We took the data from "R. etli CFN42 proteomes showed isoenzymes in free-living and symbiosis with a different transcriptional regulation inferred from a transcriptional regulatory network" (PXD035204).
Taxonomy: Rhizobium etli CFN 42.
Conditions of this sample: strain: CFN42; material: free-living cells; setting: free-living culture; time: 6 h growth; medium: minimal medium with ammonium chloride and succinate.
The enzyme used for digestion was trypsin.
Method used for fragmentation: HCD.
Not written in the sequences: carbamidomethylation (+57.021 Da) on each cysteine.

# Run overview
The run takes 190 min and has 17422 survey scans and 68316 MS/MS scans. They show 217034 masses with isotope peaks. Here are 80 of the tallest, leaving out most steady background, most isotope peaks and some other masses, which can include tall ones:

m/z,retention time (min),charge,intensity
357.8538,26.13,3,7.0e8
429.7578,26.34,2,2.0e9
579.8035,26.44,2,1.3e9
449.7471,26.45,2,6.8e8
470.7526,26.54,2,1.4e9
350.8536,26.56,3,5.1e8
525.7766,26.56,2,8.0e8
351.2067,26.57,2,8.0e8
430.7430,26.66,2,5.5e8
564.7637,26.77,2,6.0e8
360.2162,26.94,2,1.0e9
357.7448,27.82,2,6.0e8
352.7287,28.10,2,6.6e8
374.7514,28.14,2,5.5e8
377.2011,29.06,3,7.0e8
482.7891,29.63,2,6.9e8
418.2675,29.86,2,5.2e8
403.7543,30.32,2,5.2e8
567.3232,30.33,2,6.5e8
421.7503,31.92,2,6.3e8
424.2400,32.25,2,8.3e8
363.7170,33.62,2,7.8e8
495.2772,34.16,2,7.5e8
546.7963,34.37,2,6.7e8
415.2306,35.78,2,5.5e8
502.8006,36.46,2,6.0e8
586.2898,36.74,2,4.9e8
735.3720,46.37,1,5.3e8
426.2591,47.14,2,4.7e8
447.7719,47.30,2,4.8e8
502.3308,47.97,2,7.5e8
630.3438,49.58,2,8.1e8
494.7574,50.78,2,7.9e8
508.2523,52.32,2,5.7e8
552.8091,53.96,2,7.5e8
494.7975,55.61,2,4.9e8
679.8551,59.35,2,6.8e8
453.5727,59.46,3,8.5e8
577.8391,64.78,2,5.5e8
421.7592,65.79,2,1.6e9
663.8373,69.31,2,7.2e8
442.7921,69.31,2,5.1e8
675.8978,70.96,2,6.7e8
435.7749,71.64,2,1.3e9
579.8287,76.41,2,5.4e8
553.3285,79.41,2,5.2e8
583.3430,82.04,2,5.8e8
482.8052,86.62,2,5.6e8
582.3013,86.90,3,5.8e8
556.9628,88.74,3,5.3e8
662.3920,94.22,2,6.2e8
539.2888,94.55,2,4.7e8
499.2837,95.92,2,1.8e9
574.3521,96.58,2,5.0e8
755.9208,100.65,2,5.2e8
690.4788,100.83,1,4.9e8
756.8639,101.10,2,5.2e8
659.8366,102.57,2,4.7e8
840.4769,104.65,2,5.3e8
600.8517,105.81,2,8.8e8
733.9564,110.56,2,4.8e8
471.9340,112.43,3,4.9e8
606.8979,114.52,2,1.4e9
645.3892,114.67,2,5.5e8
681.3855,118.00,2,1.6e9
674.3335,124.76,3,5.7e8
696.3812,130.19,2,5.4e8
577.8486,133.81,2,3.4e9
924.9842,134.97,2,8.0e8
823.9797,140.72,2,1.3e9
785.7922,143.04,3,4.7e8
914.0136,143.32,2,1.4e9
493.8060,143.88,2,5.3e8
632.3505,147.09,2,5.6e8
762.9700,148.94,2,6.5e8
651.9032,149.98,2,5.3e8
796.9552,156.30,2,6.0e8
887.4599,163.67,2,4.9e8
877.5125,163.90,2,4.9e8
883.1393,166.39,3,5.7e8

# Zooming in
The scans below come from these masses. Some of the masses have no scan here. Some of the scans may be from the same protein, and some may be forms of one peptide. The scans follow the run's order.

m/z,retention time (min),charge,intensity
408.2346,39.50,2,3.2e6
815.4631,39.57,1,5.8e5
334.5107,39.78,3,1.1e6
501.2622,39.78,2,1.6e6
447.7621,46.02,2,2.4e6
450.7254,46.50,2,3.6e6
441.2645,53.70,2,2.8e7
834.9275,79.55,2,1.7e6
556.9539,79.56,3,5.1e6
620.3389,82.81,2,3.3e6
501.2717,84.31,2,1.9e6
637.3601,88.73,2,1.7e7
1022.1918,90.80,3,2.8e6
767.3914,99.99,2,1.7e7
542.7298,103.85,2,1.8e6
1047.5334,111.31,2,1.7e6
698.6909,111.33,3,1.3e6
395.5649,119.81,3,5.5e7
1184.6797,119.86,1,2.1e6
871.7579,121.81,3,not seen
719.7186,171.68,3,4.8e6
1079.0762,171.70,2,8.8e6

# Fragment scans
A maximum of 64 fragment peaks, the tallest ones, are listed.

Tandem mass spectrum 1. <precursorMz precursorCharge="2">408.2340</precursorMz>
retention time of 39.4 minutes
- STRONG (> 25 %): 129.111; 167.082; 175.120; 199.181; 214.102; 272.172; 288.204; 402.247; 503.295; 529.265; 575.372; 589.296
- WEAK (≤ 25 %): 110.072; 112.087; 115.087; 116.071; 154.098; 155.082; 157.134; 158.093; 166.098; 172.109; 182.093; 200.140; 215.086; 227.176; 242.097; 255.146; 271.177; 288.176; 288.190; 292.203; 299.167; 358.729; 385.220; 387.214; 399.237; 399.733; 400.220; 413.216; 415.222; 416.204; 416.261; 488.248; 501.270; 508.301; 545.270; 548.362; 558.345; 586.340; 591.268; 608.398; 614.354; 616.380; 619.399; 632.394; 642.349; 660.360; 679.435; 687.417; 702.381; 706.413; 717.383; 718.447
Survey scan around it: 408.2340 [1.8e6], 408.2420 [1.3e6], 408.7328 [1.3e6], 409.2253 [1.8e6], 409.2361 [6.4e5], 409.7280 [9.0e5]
Top hit: LITSEPR
Probability: 0.85
Not ruled out: none
Protein: Probable oxidoreductase protein (RHE_CH02051, Q2K8K1)
Ion assignments:
| m/z | ion |
|---|---|
| 589.296 | y5+ |
| 175.120 | y1+ |
| 199.181 | a2+ |
| 272.172 | y2+ |
| 158.093 | y1-NH3+ |
| 255.146 | y2-NH3+ |
| 488.248 | y4+ |
| 702.381 | y6+ |
| 227.176 | b2+ |
| 112.087 | imm(R-NH3) |

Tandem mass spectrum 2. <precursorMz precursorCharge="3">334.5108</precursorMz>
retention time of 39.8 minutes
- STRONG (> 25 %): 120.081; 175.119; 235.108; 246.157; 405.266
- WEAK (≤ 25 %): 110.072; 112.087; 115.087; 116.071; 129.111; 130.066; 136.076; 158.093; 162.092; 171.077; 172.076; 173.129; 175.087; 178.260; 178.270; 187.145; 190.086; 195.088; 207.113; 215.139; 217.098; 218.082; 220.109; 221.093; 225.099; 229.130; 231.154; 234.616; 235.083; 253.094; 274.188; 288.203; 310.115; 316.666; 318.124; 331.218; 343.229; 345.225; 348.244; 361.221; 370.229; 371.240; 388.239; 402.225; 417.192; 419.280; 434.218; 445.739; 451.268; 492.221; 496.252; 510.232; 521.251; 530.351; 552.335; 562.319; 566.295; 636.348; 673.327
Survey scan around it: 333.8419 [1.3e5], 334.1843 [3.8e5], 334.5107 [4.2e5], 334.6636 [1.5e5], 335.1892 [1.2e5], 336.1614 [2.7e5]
Top hit: IDHGSFVAR
Probability: 0.99
Not ruled out: none
Protein: Agmatinase protein (speB1, Q2K9W6)
Ion assignments:
| m/z | ion |
|---|---|
| 120.081 | imm(F) |
| 175.119 | y1+ |
| 246.157 | y2+ |
| 636.348 | y6+ |
| 110.072 | imm(H) |
| 345.225 | y3+ |
| 158.093 | y1-NH3+ |
| 229.130 | y2-NH3+ |
| 112.087 | imm(R-NH3) |
| 510.232 | b5+ |
| 310.115 | internal DHG |
| 492.221 | b5-H2O+ |

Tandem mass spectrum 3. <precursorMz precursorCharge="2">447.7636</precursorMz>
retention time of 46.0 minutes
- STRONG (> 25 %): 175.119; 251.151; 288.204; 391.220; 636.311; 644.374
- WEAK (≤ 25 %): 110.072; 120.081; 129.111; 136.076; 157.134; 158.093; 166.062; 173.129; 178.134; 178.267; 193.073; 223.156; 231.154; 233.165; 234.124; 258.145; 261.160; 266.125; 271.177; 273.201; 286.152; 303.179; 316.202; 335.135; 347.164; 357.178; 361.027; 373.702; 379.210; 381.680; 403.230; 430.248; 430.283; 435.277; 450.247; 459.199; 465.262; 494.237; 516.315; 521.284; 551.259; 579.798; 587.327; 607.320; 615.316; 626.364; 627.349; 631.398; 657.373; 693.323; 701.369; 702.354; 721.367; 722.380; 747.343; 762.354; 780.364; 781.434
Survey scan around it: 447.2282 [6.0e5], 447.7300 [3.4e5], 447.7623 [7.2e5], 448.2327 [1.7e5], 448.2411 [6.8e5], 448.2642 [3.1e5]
Top hit: LHQLDIR
Probability: 0.95
Not ruled out: IHQLDLR [0.05]
The I/L forms fit the peaks equally well.
Protein: Agmatinase protein (speB1, Q2K9W6)
Ion assignments, taking the likeliest candidate:
| m/z | ion |
|---|---|
| 288.204 | y2+ |
| 644.374 | y5+ |
| 251.151 | b2+ |
| 175.119 | y1+ |
| 391.220 | y6++ |
| 110.072 | imm(H) |
| 494.237 | internal HQLD |
| 223.156 | a2+ |
| 516.315 | y4+ |
| 379.210 | b3+ |
| 607.320 | b5+ |
| 266.125 | internal HQ |
| 626.364 | y5-H2O+ |
| 627.349 | y5-NH3+ |
| 158.093 | y1-NH3+ |
| 271.177 | y2-NH3+ |
| 781.434 | y6+ |
| 357.178 | internal QLD |
| 403.230 | y3+ |

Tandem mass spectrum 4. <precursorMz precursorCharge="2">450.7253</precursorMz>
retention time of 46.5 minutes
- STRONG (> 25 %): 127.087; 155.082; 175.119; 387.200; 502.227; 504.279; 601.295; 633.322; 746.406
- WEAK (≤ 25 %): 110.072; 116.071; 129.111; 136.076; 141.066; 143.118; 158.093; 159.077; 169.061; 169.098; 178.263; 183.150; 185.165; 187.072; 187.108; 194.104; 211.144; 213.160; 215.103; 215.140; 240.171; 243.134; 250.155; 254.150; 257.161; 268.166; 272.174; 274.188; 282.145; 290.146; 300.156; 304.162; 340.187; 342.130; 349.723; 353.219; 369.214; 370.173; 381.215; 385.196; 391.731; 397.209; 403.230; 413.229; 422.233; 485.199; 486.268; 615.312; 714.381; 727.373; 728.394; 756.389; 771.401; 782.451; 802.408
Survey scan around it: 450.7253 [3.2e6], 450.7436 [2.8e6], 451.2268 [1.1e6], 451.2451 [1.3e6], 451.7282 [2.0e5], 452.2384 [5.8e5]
Top hit: EGIVDPDR
Probability: 0.99
Not ruled out: none
Protein: Agmatinase protein (speB1, Q2K9W6)
Ion assignments:
| m/z | ion |
|---|---|
| 387.200 | y3+ |
| 502.227 | y4+ |
| 601.295 | y5+ |
| 175.119 | y1+ |
| 187.072 | b2+ |
| 169.061 | b2-H2O+ |
| 300.156 | b3+ |
| 215.103 | internal VD |
| 185.165 | internal IV-CO |
| 282.145 | b3-H2O+ |
| 771.401 | y7+ |
| 370.173 | y3-NH3+ |
| 714.381 | y6+ |
| 381.215 | b4-H2O+ |
| 187.108 | internal VD-CO |
| 158.093 | y1-NH3+ |
| 213.160 | internal IV |
| 485.199 | y4-NH3+ |
| 159.077 | a2+ |
| 290.146 | y2+ |

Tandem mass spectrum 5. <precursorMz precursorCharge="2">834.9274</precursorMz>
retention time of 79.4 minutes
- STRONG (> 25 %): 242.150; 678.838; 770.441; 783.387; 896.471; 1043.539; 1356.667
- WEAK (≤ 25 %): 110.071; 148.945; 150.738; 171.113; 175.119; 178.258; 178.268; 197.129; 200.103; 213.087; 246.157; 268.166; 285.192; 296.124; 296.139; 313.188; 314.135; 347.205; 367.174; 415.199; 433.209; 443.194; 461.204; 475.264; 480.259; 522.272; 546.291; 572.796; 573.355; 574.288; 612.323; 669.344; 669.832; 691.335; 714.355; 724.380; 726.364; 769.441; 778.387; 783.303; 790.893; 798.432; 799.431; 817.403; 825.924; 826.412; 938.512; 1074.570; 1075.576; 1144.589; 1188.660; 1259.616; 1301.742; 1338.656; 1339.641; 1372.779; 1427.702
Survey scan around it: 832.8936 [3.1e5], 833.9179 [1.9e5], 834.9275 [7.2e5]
Top hit: IGAAPDTFLGGGHQTAR
Probability: 0.99
Not ruled out: none
Protein: Probable oxidoreductase protein (RHE_CH02051, Q2K8K1)
Ion assignments:
| m/z | ion |
|---|---|
| 1356.667 | y13+ |
| 783.387 | y8+ |
| 896.471 | y9+ |
| 242.150 | b3+ |
| 678.838 | y13++ |
| 1043.539 | y10+ |
| 1144.589 | y11+ |
| 171.113 | b2+ |
| 285.192 | a4+ |
| 1259.616 | y12+ |
| 314.135 | internal PDT |
| 726.364 | y7+ |
| 175.119 | y1+ |
| 669.832 | y13-H2O++ |
| 213.087 | internal PD |
| 313.188 | b4+ |
| 461.204 | internal PDTF |
| 714.355 | y14++ |
| 572.796 | y11++ |
| 475.264 | y4+ |
| 367.174 | internal HQT |
| 574.288 | internal PDTFL |
| 200.103 | internal GAA |
| 347.205 | y3+ |
| 1339.641 | y13-NH3+ |
| 1338.656 | y13-H2O+ |
| 669.344 | y6+ |
| 110.071 | imm(H) |
| 825.924 | p-H2O++ |
| 296.124 | internal PDT-H2O |
| 1427.702 | y14+ |
| 522.272 | y10++ |
| 826.412 | p-NH3++ |
| 778.387 | y16++ |
| 246.157 | y2+ |
| 612.323 | y5+ |

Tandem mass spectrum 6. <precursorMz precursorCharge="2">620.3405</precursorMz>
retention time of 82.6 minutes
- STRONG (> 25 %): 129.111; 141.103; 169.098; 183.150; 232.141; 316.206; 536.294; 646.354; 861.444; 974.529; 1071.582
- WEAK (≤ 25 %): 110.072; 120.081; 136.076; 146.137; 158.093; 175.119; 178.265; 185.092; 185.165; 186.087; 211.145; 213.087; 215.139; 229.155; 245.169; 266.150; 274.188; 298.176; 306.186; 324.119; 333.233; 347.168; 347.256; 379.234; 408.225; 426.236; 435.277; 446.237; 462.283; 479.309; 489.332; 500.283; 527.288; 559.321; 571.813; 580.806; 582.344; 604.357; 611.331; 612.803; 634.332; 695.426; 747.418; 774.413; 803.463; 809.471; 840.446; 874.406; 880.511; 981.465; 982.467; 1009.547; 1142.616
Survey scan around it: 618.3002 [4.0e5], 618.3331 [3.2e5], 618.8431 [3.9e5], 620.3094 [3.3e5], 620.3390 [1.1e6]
Top hit: PAPLSQSIVDGR
Probability: 0.99
Not ruled out: none
Protein: Probable oxidoreductase protein (RHE_CH02051, Q2K8K1)
Ion assignments:
| m/z | ion |
|---|---|
| 861.444 | y8+ |
| 536.294 | y10++ |
| 1071.582 | y10+ |
| 183.150 | internal PL-CO |
| 232.141 | y2+ |
| 169.098 | b2+ |
| 141.103 | a2+ |
| 974.529 | y9+ |
| 646.354 | y6+ |
| 211.145 | internal PL |
| 175.119 | y1+ |
| 774.413 | y7+ |
| 527.288 | y10-H2O++ |
| 298.176 | internal PLS |
| 571.813 | y11++ |
| 446.237 | y4+ |
| 611.331 | p-H2O++ |
| 1142.616 | y11+ |
| 559.321 | y5+ |
| 266.150 | b3+ |
| 426.236 | internal PLSQ |
| 347.168 | y3+ |
| 379.234 | b4+ |
| 158.093 | y1-NH3+ |

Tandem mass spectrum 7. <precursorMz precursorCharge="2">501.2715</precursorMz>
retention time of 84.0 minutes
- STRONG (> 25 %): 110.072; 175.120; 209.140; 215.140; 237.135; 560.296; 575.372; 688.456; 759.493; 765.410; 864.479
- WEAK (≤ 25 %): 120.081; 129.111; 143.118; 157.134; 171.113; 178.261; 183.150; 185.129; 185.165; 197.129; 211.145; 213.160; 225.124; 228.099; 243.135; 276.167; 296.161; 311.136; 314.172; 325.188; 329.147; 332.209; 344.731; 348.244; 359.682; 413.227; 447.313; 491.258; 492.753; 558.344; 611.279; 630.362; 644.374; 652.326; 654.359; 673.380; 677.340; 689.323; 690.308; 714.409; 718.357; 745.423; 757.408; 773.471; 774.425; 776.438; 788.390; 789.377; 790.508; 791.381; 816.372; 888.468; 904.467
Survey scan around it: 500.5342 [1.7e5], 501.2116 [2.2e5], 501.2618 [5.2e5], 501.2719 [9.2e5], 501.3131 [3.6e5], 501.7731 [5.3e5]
Top hit: HVLCFLGR
Probability: 0.95
Not ruled out: none
Protein: Hypothetical conserved protein (RHE_PF00427, Q2JYL9)
Ion assignments:
| m/z | ion |
|---|---|
| 765.410 | y6+ |
| 209.140 | a2+ |
| 237.135 | b2+ |
| 864.479 | y7+ |
| 110.072 | imm(H) |
| 175.120 | y1+ |
| 652.326 | y5+ |
| 332.209 | b3-H2O+ |
| 120.081 | imm(F) |

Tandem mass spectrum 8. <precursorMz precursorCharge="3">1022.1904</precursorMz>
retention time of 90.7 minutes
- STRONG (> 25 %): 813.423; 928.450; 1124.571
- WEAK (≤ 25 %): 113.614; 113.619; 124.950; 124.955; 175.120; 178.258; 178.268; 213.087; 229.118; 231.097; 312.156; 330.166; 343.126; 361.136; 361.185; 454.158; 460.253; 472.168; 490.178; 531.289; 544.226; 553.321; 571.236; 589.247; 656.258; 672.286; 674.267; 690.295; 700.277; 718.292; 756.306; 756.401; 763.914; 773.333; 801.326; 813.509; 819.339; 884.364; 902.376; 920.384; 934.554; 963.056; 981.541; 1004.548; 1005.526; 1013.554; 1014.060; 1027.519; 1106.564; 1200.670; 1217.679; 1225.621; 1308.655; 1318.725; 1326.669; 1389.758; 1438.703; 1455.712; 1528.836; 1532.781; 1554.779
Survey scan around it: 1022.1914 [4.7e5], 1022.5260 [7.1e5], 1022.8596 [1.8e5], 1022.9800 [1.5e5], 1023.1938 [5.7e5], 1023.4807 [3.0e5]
Top hit: no confident match

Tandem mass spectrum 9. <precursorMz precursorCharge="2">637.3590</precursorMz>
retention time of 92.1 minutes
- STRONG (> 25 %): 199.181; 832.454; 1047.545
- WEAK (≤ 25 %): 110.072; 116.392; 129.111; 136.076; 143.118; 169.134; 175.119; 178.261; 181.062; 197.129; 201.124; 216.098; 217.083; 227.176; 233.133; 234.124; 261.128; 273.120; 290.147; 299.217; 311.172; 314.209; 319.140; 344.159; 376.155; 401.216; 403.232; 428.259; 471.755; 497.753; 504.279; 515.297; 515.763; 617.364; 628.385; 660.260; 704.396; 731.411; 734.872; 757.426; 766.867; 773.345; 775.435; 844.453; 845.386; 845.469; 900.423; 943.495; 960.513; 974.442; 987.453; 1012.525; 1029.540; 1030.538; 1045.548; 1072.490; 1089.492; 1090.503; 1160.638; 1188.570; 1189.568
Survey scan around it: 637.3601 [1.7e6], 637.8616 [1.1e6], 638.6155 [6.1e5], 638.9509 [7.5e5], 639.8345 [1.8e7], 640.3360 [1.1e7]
Top hit: LISQGASITIDR
Probability: 0.99
Not ruled out: none
Protein: DNA-directed RNA polymerase subunit omega (rpoZ, Q2KAE9)
Ion assignments:
| m/z | ion |
|---|---|
| 1047.545 | y10+ |
| 832.454 | y8+ |
| 199.181 | a2+ |
| 704.396 | y6+ |
| 227.176 | b2+ |
| 175.119 | y1+ |
| 960.513 | y9+ |
| 504.279 | y4+ |
| 775.435 | y7+ |
| 216.098 | internal SQ |
| 617.364 | y5+ |
| 943.495 | y9-NH3+ |
| 273.120 | y2-NH3+ |
| 201.124 | internal IS |
| 471.755 | y9-H2O++ |
| 314.209 | b3+ |
| 1029.540 | y10-H2O+ |
| 757.426 | y7-H2O+ |
| 290.147 | y2+ |
| 1160.638 | y11+ |
| 515.763 | y10-NH3++ |
| 403.232 | y3+ |
| 344.159 | internal SQGA |

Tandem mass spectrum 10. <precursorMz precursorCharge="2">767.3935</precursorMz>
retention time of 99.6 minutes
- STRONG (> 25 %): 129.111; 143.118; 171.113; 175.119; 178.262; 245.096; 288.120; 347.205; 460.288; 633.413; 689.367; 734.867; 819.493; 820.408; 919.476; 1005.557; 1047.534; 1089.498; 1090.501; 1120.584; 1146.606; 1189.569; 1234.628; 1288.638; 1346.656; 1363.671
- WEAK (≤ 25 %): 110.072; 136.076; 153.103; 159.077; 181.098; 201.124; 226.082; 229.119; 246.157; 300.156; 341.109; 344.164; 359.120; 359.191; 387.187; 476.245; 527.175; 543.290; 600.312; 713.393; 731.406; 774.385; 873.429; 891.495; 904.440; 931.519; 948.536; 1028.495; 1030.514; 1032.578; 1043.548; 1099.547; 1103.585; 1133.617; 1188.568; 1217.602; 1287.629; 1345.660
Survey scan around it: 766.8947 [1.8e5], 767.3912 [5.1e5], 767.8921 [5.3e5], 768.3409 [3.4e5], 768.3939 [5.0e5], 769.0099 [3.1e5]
Top hit: none found

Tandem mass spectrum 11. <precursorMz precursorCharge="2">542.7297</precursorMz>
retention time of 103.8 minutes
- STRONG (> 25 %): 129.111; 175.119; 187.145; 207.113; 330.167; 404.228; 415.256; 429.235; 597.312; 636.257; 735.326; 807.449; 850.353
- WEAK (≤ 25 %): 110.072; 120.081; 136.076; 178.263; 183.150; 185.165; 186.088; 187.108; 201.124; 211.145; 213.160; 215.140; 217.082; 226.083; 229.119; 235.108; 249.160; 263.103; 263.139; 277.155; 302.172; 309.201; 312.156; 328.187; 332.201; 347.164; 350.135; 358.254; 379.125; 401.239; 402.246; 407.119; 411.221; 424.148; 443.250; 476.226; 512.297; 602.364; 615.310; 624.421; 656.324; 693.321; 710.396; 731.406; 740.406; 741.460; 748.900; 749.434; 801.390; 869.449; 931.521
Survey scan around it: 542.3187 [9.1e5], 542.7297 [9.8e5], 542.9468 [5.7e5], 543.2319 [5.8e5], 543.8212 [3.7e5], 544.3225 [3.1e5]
Top hit: SFDVCWDR
Probability: 0.99
Not ruled out: none
Protein: Hypothetical conserved protein (RHE_PF00427, Q2JYL9)
Ion assignments:
| m/z | ion |
|---|---|
| 850.353 | y6+ |
| 207.113 | a2+ |
| 636.257 | y4+ |
| 735.326 | y5+ |
| 175.119 | y1+ |
| 350.135 | b3+ |
| 235.108 | b2+ |
| 476.226 | y3+ |
| 120.081 | imm(F) |

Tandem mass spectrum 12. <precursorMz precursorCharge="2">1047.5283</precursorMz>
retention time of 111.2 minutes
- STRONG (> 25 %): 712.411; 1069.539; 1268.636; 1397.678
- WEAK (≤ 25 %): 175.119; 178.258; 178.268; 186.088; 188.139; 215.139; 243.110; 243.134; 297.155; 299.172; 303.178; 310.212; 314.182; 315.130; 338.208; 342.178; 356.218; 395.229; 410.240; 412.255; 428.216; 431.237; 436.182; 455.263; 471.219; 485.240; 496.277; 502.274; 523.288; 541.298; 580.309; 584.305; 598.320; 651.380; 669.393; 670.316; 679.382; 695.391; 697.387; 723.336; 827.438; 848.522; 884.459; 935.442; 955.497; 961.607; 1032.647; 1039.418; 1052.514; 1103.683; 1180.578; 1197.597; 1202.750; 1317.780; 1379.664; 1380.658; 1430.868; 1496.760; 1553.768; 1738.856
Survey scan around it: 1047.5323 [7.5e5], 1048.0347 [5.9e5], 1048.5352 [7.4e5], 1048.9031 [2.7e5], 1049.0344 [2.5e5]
Top hit: ELIGQGVEAQNAGDPLAQQR
Probability: 0.90
Not ruled out: none
Protein: Hypothetical conserved protein (RHE_PF00427, Q2JYL9)
Ion assignments:
| m/z | ion |
|---|---|
| 712.411 | y6+ |
| 1268.636 | y12+ |
| 1397.678 | y13+ |
| 1069.539 | y10+ |
| 884.459 | y8+ |
| 1197.597 | y11+ |
| 502.274 | y4+ |
| 1553.768 | y15+ |
| 955.497 | y9+ |
| 431.237 | y3+ |
| 243.134 | b2+ |
| 580.309 | b6-H2O+ |
| 303.178 | y2+ |
| 215.139 | a2+ |
| 175.119 | y1+ |
| 299.172 | internal IGQ |
| 827.438 | y7+ |
| 1180.578 | y11-NH3+ |
| 1738.856 | y17+ |
| 338.208 | b3-H2O+ |
| 679.382 | b7-H2O+ |
| 1380.658 | y13-NH3+ |
| 186.088 | internal GQ |
| 1496.760 | y14+ |
| 523.288 | b5-H2O+ |
| 243.110 | internal QN |
| 342.178 | internal GQGV |
| 1379.664 | y13-H2O+ |
| 1052.514 | y10-NH3+ |
| 695.391 | y6-NH3+ |
| 428.216 | internal VEAQ |
| 356.218 | b3+ |
| 598.320 | b6+ |
| 410.240 | internal PLAQ |
| 541.298 | b5+ |
| 395.229 | b4-H2O+ |
| 697.387 | b7+ |
| 412.255 | internal LIGQ |
| 669.393 | a7+ |

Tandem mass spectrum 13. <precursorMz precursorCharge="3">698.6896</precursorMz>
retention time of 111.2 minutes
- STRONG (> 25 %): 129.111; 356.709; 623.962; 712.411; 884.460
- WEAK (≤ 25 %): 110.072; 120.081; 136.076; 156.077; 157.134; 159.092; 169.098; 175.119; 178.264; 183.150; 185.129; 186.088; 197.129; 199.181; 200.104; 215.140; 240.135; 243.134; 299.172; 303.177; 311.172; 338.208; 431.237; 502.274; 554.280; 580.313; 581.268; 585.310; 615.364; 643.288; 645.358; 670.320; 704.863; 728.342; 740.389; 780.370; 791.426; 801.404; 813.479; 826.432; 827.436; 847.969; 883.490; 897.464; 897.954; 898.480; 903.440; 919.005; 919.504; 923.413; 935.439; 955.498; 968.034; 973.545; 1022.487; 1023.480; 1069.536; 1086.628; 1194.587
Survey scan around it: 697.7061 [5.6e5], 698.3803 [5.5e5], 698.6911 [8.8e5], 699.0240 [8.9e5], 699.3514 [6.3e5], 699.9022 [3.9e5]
The same neutral mass as scan 12, in a different charge state and at about the same time. Shared peaks include that scan's y2+, y3+, y4+, y6+, y7+, y8+, y9+ and y10+.
Top hit: ELIGQGVEAQNAGDPLAQQR
Probability: 0.99
Not ruled out: none
Protein: Hypothetical conserved protein (RHE_PF00427, Q2JYL9)
Ion assignments:
| m/z | ion |
|---|---|
| 712.411 | y6+ |
| 884.460 | y8+ |
| 356.709 | y6++ |
| 175.119 | y1+ |
| 502.274 | y4+ |
| 215.140 | a2+ |
| 243.134 | b2+ |
| 1069.536 | y10+ |
| 955.498 | y9+ |
| 827.436 | y7+ |
| 185.129 | internal LA |
| 431.237 | y3+ |
| 615.364 | y5+ |
| 157.134 | internal LA-CO |
| 826.432 | b8+ |
| 580.313 | b6-H2O+ |
| 299.172 | internal IGQ |
| 897.464 | b9+ |
| 303.177 | y2+ |
| 186.088 | internal GQ |
| 338.208 | b3-H2O+ |
| 200.104 | internal AQ |

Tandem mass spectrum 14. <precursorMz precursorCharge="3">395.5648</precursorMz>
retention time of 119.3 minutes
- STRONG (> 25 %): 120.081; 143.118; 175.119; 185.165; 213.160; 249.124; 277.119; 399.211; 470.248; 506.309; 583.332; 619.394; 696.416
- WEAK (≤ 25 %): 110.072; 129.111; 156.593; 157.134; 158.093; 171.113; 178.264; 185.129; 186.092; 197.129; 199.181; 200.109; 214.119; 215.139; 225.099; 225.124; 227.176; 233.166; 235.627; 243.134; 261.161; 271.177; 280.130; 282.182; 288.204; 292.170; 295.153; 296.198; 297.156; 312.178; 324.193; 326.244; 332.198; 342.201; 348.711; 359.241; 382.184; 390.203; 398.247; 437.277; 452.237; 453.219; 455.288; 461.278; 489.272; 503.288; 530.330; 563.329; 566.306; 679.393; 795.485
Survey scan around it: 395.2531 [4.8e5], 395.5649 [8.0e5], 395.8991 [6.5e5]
Top hit: FELVLLASHR
Probability: 0.99
Not ruled out: none
Protein: DNA-directed RNA polymerase subunit omega (rpoZ, Q2KAE9)
Ion assignments:
| m/z | ion |
|---|---|
| 120.081 | imm(F) |
| 470.248 | y4+ |
| 583.332 | y5+ |
| 696.416 | y6+ |
| 249.124 | a2+ |
| 185.165 | internal LV-CO |
| 175.119 | y1+ |
| 277.119 | b2+ |
| 399.211 | y3+ |
| 213.160 | internal LV |
| 390.203 | b3+ |
| 795.485 | y7+ |
| 243.134 | internal EL |
| 215.139 | internal EL-CO |
| 489.272 | b4+ |
| 199.181 | internal LL-CO |
| 312.178 | y2+ |
| 342.201 | internal ELV |
| 110.072 | imm(H) |
| 326.244 | internal LVL |
| 227.176 | internal LL |
| 461.278 | a4+ |
| 225.099 | internal SH |
| 452.237 | y4-H2O+ |
| 235.627 | y4++ |
| 348.711 | y6++ |
| 566.306 | y5-NH3+ |
| 453.219 | y4-NH3+ |
| 295.153 | y2-NH3+ |
| 157.134 | internal LA-CO |
| 679.393 | y6-NH3+ |
| 324.193 | internal ELV-H2O |
| 225.124 | internal EL-H2O |
| 455.288 | internal ELVL |
| 292.170 | y5++ |
| 200.109 | y3++ |
| 156.593 | y2++ |
| 382.184 | y3-NH3+ |
| 158.093 | y1-NH3+ |
| 398.247 | y7++ |
| 185.129 | internal LA |

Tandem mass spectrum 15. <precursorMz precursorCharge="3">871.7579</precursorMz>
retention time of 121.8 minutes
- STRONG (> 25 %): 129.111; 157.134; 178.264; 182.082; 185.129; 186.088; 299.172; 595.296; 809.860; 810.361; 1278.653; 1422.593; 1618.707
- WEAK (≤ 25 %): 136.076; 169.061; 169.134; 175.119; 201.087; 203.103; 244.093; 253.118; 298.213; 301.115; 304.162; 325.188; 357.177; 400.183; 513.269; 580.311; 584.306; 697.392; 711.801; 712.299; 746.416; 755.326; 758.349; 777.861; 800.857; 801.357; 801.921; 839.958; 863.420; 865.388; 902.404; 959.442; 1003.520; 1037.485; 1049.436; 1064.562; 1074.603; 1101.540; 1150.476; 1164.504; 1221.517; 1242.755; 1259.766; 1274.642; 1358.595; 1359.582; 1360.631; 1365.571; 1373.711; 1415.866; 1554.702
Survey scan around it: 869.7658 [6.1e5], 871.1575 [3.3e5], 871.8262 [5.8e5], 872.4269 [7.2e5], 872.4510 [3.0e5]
Top hit: ALIDQGVIGQPVGGSATFM[Oxidation]CPGHER
Probability: 0.99
Not ruled out: none
Protein: Probable oxidoreductase protein (RHE_CH02051, Q2K8K1)
Ion assignments:
| m/z | ion |
|---|---|
| 810.361 | y15++ iso1 |
| 809.860 | y15++ |
| 157.134 | a2+ |
| 185.129 | b2+ |
| 299.172 | internal IGQ |
| 1422.593 | y13+ |
| 595.296 | y5+ |
| 1618.707 | y15+ |
| 175.119 | y1+ |
| 902.404 | y17++ |
| 400.183 | internal DQGV |
| 755.326 | y6+ |
| 777.861 | y15-CH4SO++ |
| 1358.595 | y13-CH4SO+ |
| 1150.476 | y9+ |
| 301.115 | internal DQG |
| 697.392 | b7+ |
| 325.188 | internal QPV |
| 1049.436 | y8+ |
| 357.177 | internal IDQ |
| 712.299 | y13++ iso1 |
| 801.357 | y15-H2O++ iso1 |
| 711.801 | y13++ |
| 1074.603 | b11-H2O+ |
| 800.857 | y15-H2O++ |
| 304.162 | y2+ |
| 1365.571 | y12+ |
| 580.311 | b6-H2O+ |
| 298.213 | b3+ |
| 1221.517 | y10+ |

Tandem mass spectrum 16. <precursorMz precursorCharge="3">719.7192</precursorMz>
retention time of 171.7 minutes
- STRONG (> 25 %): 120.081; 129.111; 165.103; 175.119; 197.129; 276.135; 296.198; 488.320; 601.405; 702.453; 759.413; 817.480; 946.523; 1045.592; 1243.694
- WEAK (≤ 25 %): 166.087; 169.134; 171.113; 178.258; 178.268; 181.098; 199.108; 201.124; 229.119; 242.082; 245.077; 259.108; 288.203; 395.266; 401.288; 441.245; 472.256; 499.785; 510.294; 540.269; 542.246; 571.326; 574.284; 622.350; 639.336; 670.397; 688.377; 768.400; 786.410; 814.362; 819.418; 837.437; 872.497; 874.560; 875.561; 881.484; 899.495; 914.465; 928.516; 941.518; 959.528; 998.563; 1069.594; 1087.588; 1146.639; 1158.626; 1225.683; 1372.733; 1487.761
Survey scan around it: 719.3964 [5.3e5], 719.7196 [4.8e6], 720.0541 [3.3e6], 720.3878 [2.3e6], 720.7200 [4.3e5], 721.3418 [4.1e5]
Top hit: FQPVVVDEPTVEDTISILR
Probability: 0.99
Not ruled out: none
Protein: Chaperone protein ClpB (clpB, Q2K3T4)
Ion assignments:
| m/z | ion |
|---|---|
| 946.523 | y8+ |
| 120.081 | imm(F) |
| 276.135 | b2+ |
| 817.480 | y7+ |
| 488.320 | y4+ |
| 1243.694 | y11+ |
| 1045.592 | y9+ |
| 296.198 | internal PVV |
| 702.453 | y6+ |
| 197.129 | internal PV |
| 175.119 | y1+ |
| 601.405 | y5+ |
| 1225.683 | y11-H2O+ |
| 1146.639 | y10+ |
| 510.294 | internal PVVVD |
| 639.336 | internal PVVVDE |
| 169.134 | internal PV-CO |
| 259.108 | b2-NH3+ |
| 914.465 | b8+ |
| 622.350 | y11++ |
| 395.266 | internal PVVV |
| 768.400 | b7-NH3+ |
| 571.326 | b5+ |
| 1487.761 | y13+ |
| 928.516 | y8-H2O+ |
| 401.288 | y3+ |
| 181.098 | internal PT-H2O |
| 288.203 | y2+ |
| 171.113 | internal PT-CO |
| 245.077 | internal DE |
| 201.124 | internal TV |
| 199.108 | internal PT |
| 542.246 | internal PTVED |
| 670.397 | b6+ |
| 472.256 | b4+ |
| 941.518 | y17++ |
| 229.119 | internal VE |
| 1372.733 | y12+ |

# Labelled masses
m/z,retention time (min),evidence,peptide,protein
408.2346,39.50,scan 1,LITSEPR,Probable oxidoreductase protein (Q2K8K1)
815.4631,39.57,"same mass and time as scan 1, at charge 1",LITSEPR,Probable oxidoreductase protein (Q2K8K1)
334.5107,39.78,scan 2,IDHGSFVAR,speB1
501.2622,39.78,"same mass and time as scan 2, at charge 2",IDHGSFVAR,speB1
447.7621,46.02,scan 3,LHQLDIR,speB1
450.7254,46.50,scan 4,EGIVDPDR,speB1
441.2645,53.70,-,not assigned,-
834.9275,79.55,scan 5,IGAAPDTFLGGGHQTAR,Probable oxidoreductase protein (Q2K8K1)
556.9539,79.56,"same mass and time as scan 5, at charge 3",IGAAPDTFLGGGHQTAR,Probable oxidoreductase protein (Q2K8K1)
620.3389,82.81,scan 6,PAPLSQSIVDGR,Probable oxidoreductase protein (Q2K8K1)
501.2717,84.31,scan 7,HVLCFLGR,Hypothetical conserved protein (Q2JYL9)
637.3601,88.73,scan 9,LISQGASITIDR,rpoZ
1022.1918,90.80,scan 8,not assigned,-
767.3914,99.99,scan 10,not assigned,-
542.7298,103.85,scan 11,SFDVCWDR,Hypothetical conserved protein (Q2JYL9)
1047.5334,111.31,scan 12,ELIGQGVEAQNAGDPLAQQR,Hypothetical conserved protein (Q2JYL9)
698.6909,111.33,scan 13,ELIGQGVEAQNAGDPLAQQR,Hypothetical conserved protein (Q2JYL9)
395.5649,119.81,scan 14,FELVLLASHR,rpoZ
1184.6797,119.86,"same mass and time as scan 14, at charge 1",FELVLLASHR,rpoZ
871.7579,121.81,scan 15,ALIDQGVIGQPVGGSATFM[Oxidation]CPGHER,Probable oxidoreductase protein (Q2K8K1)
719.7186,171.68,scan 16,FQPVVVDEPTVEDTISILR,clpB
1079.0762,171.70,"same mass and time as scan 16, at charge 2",FQPVVVDEPTVEDTISILR,clpB

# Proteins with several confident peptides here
- Scans 1, 5, 6 and 15: 4 peptides of Probable oxidoreductase protein (RHE_CH02051, Q2K8K1). These scans cover residues 117-158, 207-213 and 352-363 of its 366 residues.
- Scans 2, 3 and 4: 3 peptides of Agmatinase protein (speB1, Q2K9W6). These scans cover residues 192-200, 204-211 and 293-299 of its 342 residues.
- Scans 7, 11, 12 and 13: 3 peptides of Hypothetical conserved protein (RHE_PF00427, Q2JYL9). These scans cover residues 5-12, 52-59 and 130-149 of its 241 residues.
- Scans 9 and 14: 2 peptides of DNA-directed RNA polymerase subunit omega (rpoZ, Q2KAE9). These scans cover residues 17-26 and 29-40 of its 134 residues.